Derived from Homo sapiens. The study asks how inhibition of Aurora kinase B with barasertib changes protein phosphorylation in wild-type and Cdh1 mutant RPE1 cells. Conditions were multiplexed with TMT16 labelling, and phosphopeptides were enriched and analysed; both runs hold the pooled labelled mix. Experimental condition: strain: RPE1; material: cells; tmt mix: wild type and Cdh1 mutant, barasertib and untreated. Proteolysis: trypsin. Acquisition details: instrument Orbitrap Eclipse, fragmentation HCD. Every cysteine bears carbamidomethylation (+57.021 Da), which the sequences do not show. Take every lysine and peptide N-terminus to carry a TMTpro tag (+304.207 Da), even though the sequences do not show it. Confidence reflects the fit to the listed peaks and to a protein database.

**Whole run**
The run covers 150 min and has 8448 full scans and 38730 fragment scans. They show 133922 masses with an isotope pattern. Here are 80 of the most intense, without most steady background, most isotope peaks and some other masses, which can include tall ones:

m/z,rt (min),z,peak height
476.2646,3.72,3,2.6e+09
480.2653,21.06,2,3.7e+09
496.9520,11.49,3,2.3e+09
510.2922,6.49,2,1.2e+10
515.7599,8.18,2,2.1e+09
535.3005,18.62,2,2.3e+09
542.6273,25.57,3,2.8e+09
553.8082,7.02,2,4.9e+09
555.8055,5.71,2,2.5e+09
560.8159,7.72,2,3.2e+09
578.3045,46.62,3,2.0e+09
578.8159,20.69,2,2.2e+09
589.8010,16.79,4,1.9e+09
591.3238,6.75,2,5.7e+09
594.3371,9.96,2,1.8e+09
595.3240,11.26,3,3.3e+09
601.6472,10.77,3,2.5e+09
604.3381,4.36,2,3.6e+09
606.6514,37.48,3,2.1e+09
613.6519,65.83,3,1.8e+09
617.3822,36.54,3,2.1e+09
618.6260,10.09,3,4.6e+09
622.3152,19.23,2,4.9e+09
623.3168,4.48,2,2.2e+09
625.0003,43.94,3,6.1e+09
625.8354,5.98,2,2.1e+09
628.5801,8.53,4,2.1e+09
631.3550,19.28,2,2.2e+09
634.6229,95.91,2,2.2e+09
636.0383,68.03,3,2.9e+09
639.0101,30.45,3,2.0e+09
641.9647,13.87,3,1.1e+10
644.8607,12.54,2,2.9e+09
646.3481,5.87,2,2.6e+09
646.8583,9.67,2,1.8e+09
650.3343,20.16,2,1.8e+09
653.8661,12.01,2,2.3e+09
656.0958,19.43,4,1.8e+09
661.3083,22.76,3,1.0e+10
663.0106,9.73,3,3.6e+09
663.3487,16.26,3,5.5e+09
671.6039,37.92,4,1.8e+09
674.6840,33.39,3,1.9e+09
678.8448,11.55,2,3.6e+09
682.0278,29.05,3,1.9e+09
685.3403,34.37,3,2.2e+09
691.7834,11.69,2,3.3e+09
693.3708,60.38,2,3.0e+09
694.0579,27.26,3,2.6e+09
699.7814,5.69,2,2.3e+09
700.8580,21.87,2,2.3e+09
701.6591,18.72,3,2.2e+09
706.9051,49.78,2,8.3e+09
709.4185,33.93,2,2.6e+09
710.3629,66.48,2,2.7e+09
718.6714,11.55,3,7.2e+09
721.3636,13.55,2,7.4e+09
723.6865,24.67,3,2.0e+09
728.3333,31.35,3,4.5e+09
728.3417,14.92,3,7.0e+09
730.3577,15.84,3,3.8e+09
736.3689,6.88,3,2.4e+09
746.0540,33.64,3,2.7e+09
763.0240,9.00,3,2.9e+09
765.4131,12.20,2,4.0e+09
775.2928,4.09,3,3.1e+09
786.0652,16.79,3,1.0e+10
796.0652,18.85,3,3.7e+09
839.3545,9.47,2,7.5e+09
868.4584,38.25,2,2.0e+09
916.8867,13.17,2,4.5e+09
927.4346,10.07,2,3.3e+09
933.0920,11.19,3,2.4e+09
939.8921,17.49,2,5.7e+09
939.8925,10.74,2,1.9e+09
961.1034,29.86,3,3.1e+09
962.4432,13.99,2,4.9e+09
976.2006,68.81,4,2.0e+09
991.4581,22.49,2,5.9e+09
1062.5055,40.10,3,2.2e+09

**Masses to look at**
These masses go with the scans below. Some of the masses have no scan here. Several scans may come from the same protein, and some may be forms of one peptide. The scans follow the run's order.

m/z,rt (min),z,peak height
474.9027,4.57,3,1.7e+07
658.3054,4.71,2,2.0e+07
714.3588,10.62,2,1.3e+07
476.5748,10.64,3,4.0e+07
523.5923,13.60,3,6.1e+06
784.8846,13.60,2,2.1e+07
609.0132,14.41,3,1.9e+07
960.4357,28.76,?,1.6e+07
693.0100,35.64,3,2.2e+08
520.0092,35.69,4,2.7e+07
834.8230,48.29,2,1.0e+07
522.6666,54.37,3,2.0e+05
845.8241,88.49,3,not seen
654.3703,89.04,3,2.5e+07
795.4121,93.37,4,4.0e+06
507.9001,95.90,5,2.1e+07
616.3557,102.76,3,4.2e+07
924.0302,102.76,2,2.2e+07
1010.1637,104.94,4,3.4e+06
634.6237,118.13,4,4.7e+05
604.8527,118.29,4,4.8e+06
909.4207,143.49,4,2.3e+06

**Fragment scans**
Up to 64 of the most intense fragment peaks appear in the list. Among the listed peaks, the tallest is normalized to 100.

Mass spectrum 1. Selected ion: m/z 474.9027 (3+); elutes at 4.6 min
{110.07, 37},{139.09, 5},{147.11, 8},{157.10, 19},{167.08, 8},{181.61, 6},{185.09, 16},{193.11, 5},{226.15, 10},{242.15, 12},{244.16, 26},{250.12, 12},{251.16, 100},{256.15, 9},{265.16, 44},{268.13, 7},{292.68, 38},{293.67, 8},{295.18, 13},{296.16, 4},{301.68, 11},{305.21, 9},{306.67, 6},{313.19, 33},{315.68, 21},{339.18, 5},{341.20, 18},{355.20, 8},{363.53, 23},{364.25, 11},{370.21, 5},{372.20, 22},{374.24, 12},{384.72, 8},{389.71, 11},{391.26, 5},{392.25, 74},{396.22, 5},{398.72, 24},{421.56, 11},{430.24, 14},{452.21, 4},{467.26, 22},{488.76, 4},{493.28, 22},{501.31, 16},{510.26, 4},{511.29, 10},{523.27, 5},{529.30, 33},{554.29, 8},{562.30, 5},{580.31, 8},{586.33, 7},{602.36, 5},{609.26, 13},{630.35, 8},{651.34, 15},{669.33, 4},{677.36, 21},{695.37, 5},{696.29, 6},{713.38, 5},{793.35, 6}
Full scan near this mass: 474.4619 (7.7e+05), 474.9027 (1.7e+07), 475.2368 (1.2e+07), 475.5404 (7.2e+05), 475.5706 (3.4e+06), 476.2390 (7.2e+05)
Interpreted peaks: 315.68 y5 2+; 305.21 intact tag; 630.35 y5; 793.35 b4; 306.67 y5-H2O 2+; 713.38 y6-H2O; 695.37 b4-H3PO4
Putative IDs:
- YS(ph)GTLNLDR (unlikely)
- YSGT(ph)LNLDR (unlikely)

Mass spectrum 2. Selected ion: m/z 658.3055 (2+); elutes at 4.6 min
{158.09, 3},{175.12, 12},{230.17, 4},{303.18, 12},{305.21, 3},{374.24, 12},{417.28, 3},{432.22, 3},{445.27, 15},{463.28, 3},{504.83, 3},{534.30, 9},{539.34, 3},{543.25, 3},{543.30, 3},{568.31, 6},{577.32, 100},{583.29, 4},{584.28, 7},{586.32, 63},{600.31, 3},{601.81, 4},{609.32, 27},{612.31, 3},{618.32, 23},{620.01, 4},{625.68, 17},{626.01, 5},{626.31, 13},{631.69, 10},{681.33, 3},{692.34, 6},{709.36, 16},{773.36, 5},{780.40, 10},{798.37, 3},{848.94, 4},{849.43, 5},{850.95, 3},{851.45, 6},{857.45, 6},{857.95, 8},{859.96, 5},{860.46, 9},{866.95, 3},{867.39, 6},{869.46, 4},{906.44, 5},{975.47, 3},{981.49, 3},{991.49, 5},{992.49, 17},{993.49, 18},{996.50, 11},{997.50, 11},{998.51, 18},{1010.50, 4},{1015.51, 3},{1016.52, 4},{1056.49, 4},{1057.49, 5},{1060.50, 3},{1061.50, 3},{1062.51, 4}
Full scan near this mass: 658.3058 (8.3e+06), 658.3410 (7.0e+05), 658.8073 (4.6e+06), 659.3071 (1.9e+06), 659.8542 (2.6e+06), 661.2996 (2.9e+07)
Interpreted peaks: 609.32 precursor-H3PO4 2+; 709.36 y7-CH4SO; 445.27 b2-H3PO4; 626.31 precursor-CH4SO 2+; 303.18 y3; 175.12 y1; 780.40 y8-CH4SO; 773.36 y7; 305.21 intact tag; 158.09 y1-NH3; 432.22 y4; 612.31 a3; 543.25 b2
Putative IDs:
- S(ph)APPM(ox)EGAR (probable)

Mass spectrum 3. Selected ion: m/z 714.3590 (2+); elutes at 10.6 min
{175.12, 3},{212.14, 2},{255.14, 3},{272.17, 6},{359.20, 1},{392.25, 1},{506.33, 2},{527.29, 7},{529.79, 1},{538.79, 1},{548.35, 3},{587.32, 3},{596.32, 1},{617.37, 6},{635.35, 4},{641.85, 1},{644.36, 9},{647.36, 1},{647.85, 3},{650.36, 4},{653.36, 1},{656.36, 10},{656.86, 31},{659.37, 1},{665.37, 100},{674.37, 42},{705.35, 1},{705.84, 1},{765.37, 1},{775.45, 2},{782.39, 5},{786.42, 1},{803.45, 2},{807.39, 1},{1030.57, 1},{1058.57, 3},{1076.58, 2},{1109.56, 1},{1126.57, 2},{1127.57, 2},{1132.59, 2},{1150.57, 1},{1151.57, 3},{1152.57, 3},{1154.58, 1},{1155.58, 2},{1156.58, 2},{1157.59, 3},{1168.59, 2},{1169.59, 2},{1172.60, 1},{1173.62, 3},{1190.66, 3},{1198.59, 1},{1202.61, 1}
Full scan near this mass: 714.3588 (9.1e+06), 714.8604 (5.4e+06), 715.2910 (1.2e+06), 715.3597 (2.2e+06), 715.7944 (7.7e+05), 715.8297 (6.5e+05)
Interpreted peaks: 665.37 precursor-H3PO4 2+; 527.29 y5; 617.37 b3-H3PO4; 272.17 y2; 782.39 y7-H3PO4; 175.12 y1; 255.14 y2-NH3; 548.35 b2; 1058.57 b7-H3PO4; 803.45 b4-H3PO4; 359.20 y3; 529.79 b7-H3PO4 2+; 705.35 precursor-H2O 2+; 392.25 b1; 705.84 precursor-NH3 2+
Putative IDs:
- SRS(ph)WPASPR (confident)

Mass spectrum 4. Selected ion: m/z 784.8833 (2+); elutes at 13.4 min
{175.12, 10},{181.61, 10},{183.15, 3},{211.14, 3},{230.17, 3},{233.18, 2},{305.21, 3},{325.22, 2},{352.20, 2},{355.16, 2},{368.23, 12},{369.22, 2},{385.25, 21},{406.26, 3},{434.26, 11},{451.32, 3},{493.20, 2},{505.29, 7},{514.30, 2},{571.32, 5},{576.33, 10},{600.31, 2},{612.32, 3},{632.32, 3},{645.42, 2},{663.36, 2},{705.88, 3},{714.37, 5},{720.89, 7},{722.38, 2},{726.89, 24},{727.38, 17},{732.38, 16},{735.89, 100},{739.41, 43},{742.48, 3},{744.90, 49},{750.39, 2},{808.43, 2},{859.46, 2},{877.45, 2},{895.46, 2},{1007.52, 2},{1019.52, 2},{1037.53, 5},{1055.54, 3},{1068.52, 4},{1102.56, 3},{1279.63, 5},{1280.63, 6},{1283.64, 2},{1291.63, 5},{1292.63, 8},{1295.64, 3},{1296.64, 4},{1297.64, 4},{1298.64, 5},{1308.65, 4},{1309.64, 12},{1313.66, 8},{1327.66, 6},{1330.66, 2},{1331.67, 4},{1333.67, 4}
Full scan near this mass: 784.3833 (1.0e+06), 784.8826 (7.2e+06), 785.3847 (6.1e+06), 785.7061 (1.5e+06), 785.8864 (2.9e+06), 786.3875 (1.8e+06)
Interpreted peaks: 735.89 precursor-H3PO4 2+; 739.41 y7; 385.25 y3; 732.38 b5-H3PO4; 368.23 y3-NH3; 434.26 b1; 576.33 b3; 175.12 y1; 505.29 b2; 1037.53 y11-H3PO4; 571.32 y5; 305.21 intact tag; 183.15 internal PL-CO; 211.14 internal PL; 406.26 a1; 514.30 y4; 663.36 b4; 808.43 y8-H3PO4; 722.38 y7-NH3; 355.16 internal PAGE; 895.46 y9-H3PO4
Putative IDs:
- EAASS(ph)PAGEPLR (confident)

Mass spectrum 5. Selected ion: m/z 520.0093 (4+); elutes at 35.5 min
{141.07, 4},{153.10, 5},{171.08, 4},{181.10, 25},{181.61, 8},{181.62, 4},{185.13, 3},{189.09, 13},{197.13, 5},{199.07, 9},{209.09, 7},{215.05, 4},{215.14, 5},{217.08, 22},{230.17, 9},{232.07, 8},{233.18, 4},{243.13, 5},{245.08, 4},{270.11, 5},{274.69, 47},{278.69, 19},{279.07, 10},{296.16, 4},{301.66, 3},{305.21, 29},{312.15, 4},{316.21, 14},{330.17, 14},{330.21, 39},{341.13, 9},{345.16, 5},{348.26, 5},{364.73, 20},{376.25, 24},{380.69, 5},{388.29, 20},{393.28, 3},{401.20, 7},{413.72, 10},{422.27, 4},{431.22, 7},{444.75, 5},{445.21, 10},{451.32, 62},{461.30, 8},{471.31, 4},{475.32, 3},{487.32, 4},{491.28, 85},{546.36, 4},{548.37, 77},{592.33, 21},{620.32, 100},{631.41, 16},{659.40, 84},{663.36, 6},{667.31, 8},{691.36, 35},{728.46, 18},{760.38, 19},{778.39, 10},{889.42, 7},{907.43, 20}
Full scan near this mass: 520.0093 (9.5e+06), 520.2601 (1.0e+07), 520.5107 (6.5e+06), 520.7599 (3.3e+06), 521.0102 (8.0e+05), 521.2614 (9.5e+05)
Interpreted peaks: 620.32 b3; 491.28 b2; 548.37 y2; 451.32 y1; 274.69 y2 2+; 691.36 b4; 305.21 intact tag; 376.25 b1; 217.08 internal SE; 592.33 a3; 364.73 y4-H3PO4 2+; 907.43 b6; 760.38 b5-H2O; 728.46 y4-H3PO4; 631.41 y3-H3PO4; 316.21 y3-H3PO4 2+; 330.17 internal SEL; 189.09 internal SE-CO; 778.39 b5; 413.72 y4 2+; 279.07 internal PT(ph); 199.07 internal SE-H2O; 232.07 internal AC; 401.20 internal ASEL; 889.42 b6-H2O; 663.36 a4; 345.16 internal LAC; 215.14 internal EL-CO; 348.26 a1; 243.13 internal EL; 444.75 y5-H3PO4 2+; 245.08 internal DE; 312.15 internal SEL-H2O; 185.13 internal LA
Putative IDs:
- ADEASELACPT(ph)PK (confident)

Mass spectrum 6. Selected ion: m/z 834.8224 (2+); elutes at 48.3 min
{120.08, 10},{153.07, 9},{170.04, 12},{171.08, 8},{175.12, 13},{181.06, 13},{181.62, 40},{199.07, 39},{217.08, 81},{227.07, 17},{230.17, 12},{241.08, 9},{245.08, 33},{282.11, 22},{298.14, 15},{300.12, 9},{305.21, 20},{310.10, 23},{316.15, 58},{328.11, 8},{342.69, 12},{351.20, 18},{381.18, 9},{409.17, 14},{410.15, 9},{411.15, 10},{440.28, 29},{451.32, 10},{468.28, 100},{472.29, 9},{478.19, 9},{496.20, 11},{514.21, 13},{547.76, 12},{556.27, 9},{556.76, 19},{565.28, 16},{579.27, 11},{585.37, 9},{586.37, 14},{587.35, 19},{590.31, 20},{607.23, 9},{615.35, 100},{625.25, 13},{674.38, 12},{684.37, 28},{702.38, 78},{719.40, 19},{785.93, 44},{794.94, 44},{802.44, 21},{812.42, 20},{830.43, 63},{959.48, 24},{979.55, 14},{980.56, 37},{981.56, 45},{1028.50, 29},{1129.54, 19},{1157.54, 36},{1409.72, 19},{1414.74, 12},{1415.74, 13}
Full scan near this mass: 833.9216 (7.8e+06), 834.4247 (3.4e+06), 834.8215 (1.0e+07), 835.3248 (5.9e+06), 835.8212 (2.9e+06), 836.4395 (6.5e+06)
Interpreted peaks: 468.28 b1; 615.35 b2; 217.08 y2-H3PO4; 702.38 b3; 830.43 b4; 316.15 y3-H3PO4; 1157.54 b7-H3PO4; 440.28 a1; 1028.50 b6-H3PO4; 684.37 b3-H2O; 959.48 b5; 802.44 a4; 305.21 intact tag; 812.42 b4-H2O; 587.35 a2; 674.38 a3; 120.08 imm F
Putative IDs:
- YFSQES(ph)EVS(ph)E (confident)

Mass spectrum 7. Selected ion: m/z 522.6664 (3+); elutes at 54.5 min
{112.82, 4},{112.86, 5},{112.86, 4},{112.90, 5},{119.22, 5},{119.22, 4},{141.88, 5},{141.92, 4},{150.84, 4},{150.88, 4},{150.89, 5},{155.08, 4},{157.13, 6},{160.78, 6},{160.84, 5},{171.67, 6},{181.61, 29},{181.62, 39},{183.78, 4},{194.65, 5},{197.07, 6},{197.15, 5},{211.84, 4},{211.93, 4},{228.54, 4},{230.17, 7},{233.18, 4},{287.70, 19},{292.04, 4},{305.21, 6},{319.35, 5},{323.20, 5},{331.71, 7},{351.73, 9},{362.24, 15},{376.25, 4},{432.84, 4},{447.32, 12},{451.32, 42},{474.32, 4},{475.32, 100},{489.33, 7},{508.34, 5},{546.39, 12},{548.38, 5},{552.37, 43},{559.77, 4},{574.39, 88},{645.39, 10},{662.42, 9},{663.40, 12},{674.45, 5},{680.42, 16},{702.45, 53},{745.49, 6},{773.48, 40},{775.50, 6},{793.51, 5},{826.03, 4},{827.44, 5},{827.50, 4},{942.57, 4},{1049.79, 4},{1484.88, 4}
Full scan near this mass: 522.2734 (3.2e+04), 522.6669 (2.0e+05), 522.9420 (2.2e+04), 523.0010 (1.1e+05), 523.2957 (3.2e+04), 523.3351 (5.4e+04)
Interpreted peaks: 475.32 b2; 574.39 b3; 702.45 b4; 552.37 y2; 451.32 y1; 773.48 b5; 680.42 y3; 362.24 b1; 663.40 y3-NH3; 546.39 a3; 447.32 a2; 662.42 y3-H2O; 331.71 y3-H2O 2+; 305.21 intact tag; 775.50 y4-H2O; 745.49 a5; 674.45 a4; 793.51 y4
Putative IDs:
- GLVQALQTK (confident)

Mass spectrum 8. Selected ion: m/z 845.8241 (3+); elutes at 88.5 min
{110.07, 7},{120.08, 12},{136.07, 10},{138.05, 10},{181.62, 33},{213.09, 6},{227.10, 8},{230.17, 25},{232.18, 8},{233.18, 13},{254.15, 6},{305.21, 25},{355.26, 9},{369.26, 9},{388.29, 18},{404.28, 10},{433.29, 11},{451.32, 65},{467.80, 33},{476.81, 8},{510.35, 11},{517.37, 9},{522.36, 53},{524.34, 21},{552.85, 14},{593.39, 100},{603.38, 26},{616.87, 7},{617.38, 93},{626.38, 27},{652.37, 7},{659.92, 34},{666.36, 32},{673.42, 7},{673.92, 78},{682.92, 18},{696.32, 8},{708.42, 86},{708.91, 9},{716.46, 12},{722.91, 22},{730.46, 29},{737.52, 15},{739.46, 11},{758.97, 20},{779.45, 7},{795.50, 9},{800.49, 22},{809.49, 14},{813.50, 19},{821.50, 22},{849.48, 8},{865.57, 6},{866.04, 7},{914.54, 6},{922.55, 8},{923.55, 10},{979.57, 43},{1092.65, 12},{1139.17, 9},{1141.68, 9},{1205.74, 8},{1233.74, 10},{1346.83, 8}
Interpreted peaks: 593.39 y3; 617.38 b6-H3PO4 2+; 673.92 b7-H3PO4 2+; 451.32 y1; 522.36 y2; 467.80 b3-H3PO4 2+; 666.36 b6 2+; 730.46 b8-H3PO4 2+; 305.21 intact tag; 722.91 b7 2+; 524.34 b4-H3PO4 2+; 758.97 b9-H3PO4 2+; 737.52 b1; 552.85 b5-H3PO4 2+; 809.49 b10-H3PO4 2+; 433.29 b2 2+; 1233.74 b6-H3PO4; 369.26 b1 2+; 849.48 b10-H2O 2+; 1346.83 b7-H3PO4; 866.04 b11-H3PO4 2+; 779.45 b8 2+; 865.57 b2
Putative IDs:
- KQS(ph)LGELIGTLNAAK (probable)

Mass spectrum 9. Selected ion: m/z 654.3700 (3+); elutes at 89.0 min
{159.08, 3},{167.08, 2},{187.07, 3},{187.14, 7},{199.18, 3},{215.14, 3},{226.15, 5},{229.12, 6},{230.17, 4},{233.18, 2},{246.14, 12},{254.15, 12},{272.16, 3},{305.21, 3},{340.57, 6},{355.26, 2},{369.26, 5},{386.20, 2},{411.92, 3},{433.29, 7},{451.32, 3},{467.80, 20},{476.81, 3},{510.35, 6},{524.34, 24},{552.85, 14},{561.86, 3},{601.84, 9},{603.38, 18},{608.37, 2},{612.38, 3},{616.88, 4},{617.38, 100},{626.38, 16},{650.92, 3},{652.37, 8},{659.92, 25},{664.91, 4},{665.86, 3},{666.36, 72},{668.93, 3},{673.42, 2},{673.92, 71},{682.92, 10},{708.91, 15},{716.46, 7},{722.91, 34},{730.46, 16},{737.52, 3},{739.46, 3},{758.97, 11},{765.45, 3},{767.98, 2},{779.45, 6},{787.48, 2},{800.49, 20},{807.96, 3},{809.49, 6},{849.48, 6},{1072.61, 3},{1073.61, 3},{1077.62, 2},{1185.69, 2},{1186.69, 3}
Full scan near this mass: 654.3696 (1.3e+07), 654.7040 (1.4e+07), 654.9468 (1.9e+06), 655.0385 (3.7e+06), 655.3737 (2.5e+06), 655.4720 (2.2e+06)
Relative to scan 8, the neutral mass is about 574.36 Da lighter. Shared peaks include that scan's b1, b1 2+, b2 2+, b6 2+, b7 2+ and b8 2+.
Interpreted peaks: 617.38 b6-H3PO4 2+; 666.36 b6 2+; 673.92 b7-H3PO4 2+; 722.91 b7 2+; 524.34 b4-H3PO4 2+; 467.80 b3-H3PO4 2+; 730.46 b8-H3PO4 2+; 552.85 b5-H3PO4 2+; 246.14 y2; 254.15 internal IGT-H2O; 758.97 b9-H3PO4 2+; 601.84 b5 2+; 433.29 b2 2+; 187.14 internal TL-CO; 849.48 b10-H2O 2+; 779.45 b8 2+; 229.12 y2-NH3; 809.49 b10-H3PO4 2+; 369.26 b1 2+; 807.96 b9 2+; 215.14 internal TL; 272.16 internal IGT; 159.08 internal GT; 187.07 internal GE; 737.52 b1; 305.21 intact tag; 386.20 y4-H2O
Putative IDs:
- KQS(ph)LGELIGTLN (confident)

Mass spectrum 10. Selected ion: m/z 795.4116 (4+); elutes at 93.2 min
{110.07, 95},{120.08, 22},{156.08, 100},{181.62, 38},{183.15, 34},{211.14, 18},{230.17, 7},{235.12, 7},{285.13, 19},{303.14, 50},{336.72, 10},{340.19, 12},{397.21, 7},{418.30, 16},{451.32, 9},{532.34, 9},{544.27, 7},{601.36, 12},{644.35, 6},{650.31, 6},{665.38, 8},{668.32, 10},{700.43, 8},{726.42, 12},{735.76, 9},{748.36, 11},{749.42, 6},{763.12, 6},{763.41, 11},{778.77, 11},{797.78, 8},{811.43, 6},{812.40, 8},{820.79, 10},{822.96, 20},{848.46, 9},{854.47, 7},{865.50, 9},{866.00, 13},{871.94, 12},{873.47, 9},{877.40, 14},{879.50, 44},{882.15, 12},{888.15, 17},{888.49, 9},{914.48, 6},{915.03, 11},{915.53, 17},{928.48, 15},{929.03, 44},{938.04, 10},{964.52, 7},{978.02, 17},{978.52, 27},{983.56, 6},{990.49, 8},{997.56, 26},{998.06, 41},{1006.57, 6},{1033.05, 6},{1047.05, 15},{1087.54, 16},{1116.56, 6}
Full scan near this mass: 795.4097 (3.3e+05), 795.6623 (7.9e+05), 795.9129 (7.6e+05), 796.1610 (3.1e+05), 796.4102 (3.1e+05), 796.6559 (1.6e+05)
Interpreted peaks: 156.08 y1; 110.07 imm H; 303.14 y2; 879.50 b13-H3PO4 2+; 929.03 b14-H3PO4 2+; 998.06 b15-H3PO4 2+ isotope; 183.15 internal PL-CO; 978.52 b14 2+ isotope; 997.56 b15-H3PO4 2+; 120.08 imm F; 822.96 b12-H3PO4 2+; 285.13 y2-H2O; 211.14 internal PL; 978.02 b14 2+; 418.30 b1; 1087.54 y10; 928.48 b13 2+; 877.40 y8; 871.94 b12 2+; 601.36 b3-H3PO4; 340.19 internal PIE; 748.36 y7; 532.34 b2; 990.49 y9; 700.43 b4-H3PO4; 397.21 internal PIEG; 235.12 internal HP; 544.27 y10 2+; 644.35 b9-H3PO4 2+; 749.42 b11-H3PO4 2+
Putative IDs:
- LNS(ph)VQSSERPLFLVHPIEGSTTVFH (probable)

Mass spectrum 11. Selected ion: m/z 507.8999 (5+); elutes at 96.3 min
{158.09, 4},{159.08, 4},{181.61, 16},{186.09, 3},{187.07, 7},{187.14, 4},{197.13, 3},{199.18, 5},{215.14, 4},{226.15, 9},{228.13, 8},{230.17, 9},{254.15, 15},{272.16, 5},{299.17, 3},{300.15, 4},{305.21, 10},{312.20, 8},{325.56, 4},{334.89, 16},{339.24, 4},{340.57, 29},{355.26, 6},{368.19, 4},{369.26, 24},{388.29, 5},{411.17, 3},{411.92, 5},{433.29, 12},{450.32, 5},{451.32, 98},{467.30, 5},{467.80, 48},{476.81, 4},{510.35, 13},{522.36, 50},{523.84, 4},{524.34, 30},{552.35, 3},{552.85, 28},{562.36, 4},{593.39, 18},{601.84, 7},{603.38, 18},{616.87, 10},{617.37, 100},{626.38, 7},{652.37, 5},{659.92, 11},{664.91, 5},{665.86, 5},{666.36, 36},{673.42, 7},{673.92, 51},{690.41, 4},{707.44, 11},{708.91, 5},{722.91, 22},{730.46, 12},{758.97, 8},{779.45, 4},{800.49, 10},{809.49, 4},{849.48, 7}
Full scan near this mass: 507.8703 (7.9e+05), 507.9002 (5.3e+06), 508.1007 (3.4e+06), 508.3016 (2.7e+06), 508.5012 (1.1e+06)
The same neutral mass as scan 8, in a different charge state, but 8 min later. The peaks in common include that scan's b1 2+, b2 2+, b6 2+, b7 2+, b8 2+, y1, y2 and y3.
Interpreted peaks: 617.37 b6-H3PO4 2+; 451.32 y1; 673.92 b7-H3PO4 2+; 522.36 y2; 467.80 b3-H3PO4 2+; 666.36 b6 2+; 524.34 b4-H3PO4 2+; 552.85 b5-H3PO4 2+; 369.26 b1 2+; 722.91 b7 2+; 593.39 y3; 254.15 internal IGT-H2O; 433.29 b2 2+; 730.46 b8-H3PO4 2+; 707.44 y4; 305.21 intact tag; 758.97 b9-H3PO4 2+; 228.13 internal LN; 849.48 b10-H2O 2+; 601.84 b5 2+; 187.07 internal GE; 272.16 internal IGT; 158.09 internal NA-CO; 690.41 y4-NH3; 159.08 internal GT; 187.14 internal TL-CO; 779.45 b8 2+; 809.49 b10-H3PO4 2+; 215.14 internal TL; 300.15 internal LGE; 299.17 internal LNA; 197.13 internal TL-H2O; 186.09 internal NA
Putative IDs:
- KQS(ph)LGELIGTLNAAK (confident)

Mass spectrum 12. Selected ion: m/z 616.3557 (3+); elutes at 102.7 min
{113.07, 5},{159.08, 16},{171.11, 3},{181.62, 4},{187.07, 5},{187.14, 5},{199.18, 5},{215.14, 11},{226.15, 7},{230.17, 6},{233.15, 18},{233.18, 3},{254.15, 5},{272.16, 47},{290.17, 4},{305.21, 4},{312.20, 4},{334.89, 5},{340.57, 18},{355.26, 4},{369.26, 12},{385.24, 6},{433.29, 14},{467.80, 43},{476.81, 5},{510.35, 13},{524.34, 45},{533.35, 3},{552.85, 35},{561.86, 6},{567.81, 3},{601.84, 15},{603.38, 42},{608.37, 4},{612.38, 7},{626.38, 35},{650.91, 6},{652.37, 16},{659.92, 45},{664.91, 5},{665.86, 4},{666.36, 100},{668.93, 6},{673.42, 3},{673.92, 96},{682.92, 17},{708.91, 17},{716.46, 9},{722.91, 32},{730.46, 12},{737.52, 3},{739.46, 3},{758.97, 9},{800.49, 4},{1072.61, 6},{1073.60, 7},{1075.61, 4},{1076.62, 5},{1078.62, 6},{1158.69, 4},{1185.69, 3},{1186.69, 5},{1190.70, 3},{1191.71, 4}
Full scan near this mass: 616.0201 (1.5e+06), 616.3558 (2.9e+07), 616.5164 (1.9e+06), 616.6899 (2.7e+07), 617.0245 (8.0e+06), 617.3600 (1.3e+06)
Against scan 9, this peptide measures about 114.04 Da lighter. Recurring here: scan 9's b1, b1 2+, b2 2+, b5 2+, b6 2+ and b7 2+.
Interpreted peaks: 666.36 b6 2+; 673.92 b7-H3PO4 2+; 272.16 y3-H2O; 524.34 b4-H3PO4 2+; 467.80 b3-H3PO4 2+; 552.85 b5-H3PO4 2+; 722.91 b7 2+; 233.15 y2; 159.08 internal GT; 601.84 b5 2+; 433.29 b2 2+; 369.26 b1 2+; 730.46 b8-H3PO4 2+; 215.14 y2-H2O; 758.97 b9-H3PO4 2+; 385.24 y4-H2O; 187.07 internal GE; 305.21 intact tag; 290.17 y3; 737.52 b1; 171.11 internal LG
Putative IDs:
- KQS(ph)LGELIGTL (confident)

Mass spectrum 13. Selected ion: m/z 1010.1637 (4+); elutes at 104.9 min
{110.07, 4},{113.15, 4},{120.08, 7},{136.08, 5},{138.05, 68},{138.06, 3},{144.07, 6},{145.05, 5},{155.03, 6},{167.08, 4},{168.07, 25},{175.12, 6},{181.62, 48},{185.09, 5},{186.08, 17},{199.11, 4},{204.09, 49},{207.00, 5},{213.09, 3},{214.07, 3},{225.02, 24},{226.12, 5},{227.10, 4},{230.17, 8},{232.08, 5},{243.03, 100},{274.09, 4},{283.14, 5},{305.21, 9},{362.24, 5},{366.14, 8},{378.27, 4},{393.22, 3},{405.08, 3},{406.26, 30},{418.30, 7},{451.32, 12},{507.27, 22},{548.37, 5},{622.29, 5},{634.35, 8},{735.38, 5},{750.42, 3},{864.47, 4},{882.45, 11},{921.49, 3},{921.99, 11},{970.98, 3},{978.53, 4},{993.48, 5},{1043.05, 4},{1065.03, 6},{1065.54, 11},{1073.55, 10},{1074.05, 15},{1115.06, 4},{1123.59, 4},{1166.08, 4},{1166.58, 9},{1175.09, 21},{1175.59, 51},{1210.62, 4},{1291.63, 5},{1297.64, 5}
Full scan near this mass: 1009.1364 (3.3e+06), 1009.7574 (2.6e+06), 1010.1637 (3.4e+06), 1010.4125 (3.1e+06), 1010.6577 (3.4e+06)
Interpreted peaks: none
Putative IDs: no peptide assigned

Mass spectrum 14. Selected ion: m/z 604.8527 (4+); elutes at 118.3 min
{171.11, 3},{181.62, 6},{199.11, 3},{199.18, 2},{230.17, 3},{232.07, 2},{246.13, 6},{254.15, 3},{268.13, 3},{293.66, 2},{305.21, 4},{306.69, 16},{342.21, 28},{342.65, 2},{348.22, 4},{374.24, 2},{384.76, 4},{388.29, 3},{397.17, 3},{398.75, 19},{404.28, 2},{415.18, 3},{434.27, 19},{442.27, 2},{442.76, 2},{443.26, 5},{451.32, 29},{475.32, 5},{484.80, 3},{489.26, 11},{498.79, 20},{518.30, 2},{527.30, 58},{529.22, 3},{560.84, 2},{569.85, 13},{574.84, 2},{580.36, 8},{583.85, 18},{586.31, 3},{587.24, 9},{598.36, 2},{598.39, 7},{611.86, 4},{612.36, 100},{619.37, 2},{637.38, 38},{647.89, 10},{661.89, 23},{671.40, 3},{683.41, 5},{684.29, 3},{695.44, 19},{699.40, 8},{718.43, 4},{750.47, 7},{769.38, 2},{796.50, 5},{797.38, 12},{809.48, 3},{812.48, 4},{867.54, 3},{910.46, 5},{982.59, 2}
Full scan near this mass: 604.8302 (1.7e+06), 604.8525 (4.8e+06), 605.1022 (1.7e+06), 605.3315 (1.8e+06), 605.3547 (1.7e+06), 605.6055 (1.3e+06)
Interpreted peaks: 612.36 b10 2+; 527.30 b8 2+; 637.38 y3; 451.32 y1; 342.21 b4 2+; 661.89 b11 2+; 498.79 b7 2+; 434.27 b6 2+; 398.75 b5 2+; 583.85 b9 2+; 306.69 b3 2+; 580.36 y2; 750.47 y4; 683.41 b4; 796.50 b5; 475.32 b2; 718.43 b12 2+; 305.21 intact tag; 171.11 internal GL; 867.54 b6; 404.28 b1; 619.37 y3-H2O; 232.07 internal AC; 518.30 b8-H2O 2+; 574.84 b9-H2O 2+
Putative IDs:
- VAHALAEGLGVIACIGEK (confident)

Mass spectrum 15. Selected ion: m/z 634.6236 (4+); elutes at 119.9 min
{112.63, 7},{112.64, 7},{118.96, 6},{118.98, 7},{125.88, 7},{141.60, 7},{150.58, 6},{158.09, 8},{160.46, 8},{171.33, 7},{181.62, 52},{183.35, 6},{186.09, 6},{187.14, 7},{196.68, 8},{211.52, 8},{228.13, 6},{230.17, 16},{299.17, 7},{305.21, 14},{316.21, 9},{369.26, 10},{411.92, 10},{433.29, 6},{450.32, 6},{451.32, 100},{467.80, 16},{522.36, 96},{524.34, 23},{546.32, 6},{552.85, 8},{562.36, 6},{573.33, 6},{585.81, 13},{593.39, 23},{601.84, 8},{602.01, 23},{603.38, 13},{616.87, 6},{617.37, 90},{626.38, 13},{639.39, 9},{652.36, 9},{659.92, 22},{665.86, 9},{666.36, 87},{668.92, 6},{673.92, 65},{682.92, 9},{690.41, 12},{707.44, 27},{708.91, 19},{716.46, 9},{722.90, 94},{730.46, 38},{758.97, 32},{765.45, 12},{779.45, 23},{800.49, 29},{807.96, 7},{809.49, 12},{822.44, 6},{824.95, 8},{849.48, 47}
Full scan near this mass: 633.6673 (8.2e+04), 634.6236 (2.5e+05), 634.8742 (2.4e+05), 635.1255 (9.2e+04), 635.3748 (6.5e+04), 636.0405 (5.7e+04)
Same neutral mass as scan 11, at another charge, but 24 min later. Shared peaks include that scan's b5 2+, b6 2+, b7 2+, b8 2+, y1, y2, y3 and y4.
Interpreted peaks: 451.32 y1; 522.36 y2; 722.90 b7 2+; 617.37 b6-H3PO4 2+; 666.36 b6 2+; 673.92 b7-H3PO4 2+; 849.48 b10-H2O 2+; 730.46 b8-H3PO4 2+; 758.97 b9-H3PO4 2+; 707.44 y4; 779.45 b8 2+; 524.34 b4-H3PO4 2+; 593.39 y3; 467.80 b3-H3PO4 2+; 305.21 intact tag; 809.49 b10-H3PO4 2+; 690.41 y4-NH3; 369.26 b1 2+; 552.85 b5-H3PO4 2+; 158.09 internal NA-CO; 601.84 b5 2+; 299.17 internal LNA; 807.96 b9 2+; 573.33 b4 2+; 186.09 internal NA; 433.29 b2 2+; 228.13 internal LN
Putative IDs:
- KQS(ph)LGELIGTLNAAK (confident)

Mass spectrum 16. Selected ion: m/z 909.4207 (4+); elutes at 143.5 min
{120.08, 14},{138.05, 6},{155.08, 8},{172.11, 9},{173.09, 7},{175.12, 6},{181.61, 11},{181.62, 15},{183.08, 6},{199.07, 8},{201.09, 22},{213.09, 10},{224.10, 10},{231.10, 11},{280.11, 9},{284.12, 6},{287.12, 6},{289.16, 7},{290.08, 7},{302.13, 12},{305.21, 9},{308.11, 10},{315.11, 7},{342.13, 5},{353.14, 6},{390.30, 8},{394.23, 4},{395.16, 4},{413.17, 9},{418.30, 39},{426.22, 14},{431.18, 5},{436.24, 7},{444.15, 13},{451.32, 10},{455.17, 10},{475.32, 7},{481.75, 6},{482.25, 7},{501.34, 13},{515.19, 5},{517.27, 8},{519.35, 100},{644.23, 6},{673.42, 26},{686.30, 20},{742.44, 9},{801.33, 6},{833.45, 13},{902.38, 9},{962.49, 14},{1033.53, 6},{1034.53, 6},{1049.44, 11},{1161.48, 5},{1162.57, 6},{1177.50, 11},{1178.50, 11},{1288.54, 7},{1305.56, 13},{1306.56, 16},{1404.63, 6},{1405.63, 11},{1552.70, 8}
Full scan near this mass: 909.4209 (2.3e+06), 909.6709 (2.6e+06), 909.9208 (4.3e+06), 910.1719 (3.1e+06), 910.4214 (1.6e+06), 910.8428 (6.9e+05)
Interpreted peaks: 519.35 b2; 418.30 b1; 673.42 b4; 201.09 internal EA; 686.30 y5; 1306.56 y10 isotope; 120.08 imm F; 962.49 b6; 426.22 y3; 833.45 b5; 501.34 b2-H2O; 444.15 internal PGCE; 1305.56 y10; 302.13 internal AET; 1049.44 y8; 1178.50 y9 isotope; 231.10 internal ET; 1177.50 y9; 455.17 internal CFF; 213.09 internal ET-H2O; 308.11 internal CF; 280.11 internal CF-CO; 902.38 y7; 305.21 intact tag; 155.08 internal PG; 390.30 a1; 173.09 internal EA-CO; 1288.54 y10-NH3; 315.11 internal PGC; 290.08 internal CE; 289.16 y2; 1162.57 b8; 644.23 internal PGCEAE; 1034.53 b7 isotope; 284.12 internal AET-H2O; 801.33 y6; 1404.63 y11; 1033.53 b7; 183.08 internal EA-H2O; 175.12 y1; 515.19 internal PGCEA; 431.18 internal EAET
Putative IDs:
- LTPGCEAEAETEAICFFVQQFTDMEHNR (confident)

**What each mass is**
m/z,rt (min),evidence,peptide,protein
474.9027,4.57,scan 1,YS(ph)GTLNLDR (only a guess),"FASN, if the peptide is right"
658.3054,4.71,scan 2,S(ph)APPM(ox)EGAR,PTOV1
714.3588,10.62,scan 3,SRS(ph)WPASPR,PTOV1
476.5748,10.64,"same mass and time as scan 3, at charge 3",SRS(ph)WPASPR,PTOV1
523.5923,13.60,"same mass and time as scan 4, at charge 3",EAASS(ph)PAGEPLR,SIRT1
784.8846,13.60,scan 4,EAASS(ph)PAGEPLR,SIRT1
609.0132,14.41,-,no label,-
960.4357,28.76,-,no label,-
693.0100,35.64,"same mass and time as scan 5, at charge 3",ADEASELACPT(ph)PK,FASN
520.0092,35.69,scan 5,ADEASELACPT(ph)PK,FASN
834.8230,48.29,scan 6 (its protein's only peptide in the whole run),YFSQES(ph)EVS(ph)E,"KRT80 (or a close relative), a contaminant (rests on one peptide)"
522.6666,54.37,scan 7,GLVQALQTK,FASN
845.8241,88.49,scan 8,KQS(ph)LGELIGTLNAAK,TPI1
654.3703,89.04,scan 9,KQS(ph)LGELIGTLN,TPI1
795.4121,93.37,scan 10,LNS(ph)VQSSERPLFLVHPIEGSTTVFH,FASN
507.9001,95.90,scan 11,KQS(ph)LGELIGTLNAAK,TPI1
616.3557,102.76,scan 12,KQS(ph)LGELIGTL,TPI1
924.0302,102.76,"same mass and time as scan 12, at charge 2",KQS(ph)LGELIGTL,TPI1
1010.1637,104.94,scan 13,no label,-
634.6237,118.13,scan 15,KQS(ph)LGELIGTLNAAK,TPI1
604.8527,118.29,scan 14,VAHALAEGLGVIACIGEK,TPI1
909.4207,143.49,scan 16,LTPGCEAEAETEAICFFVQQFTDMEHNR,FASN

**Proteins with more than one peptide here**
- Scans 2 and 3: 2 peptides of Prostate tumor-overexpressed gene 1 protein (PTOV1, Q86YD1). These scans cover residues 34-42 and 53-61 of its 416 residues.
- Scans 5, 7, 10 and 16: 4 peptides of Fatty acid synthase (FASN, P49327). These scans cover residues 1143-1151, 2194-2206, 2234-2258 and 2355-2382 of its 2511 residues. Scan 1 may belong here too.
- Scans 8, 9, 11, 12, 14 and 15: 4 peptides of Triosephosphate isomerase (TPI1, P60174). These scans cover residues 19-33 and 114-131 of its 249 residues.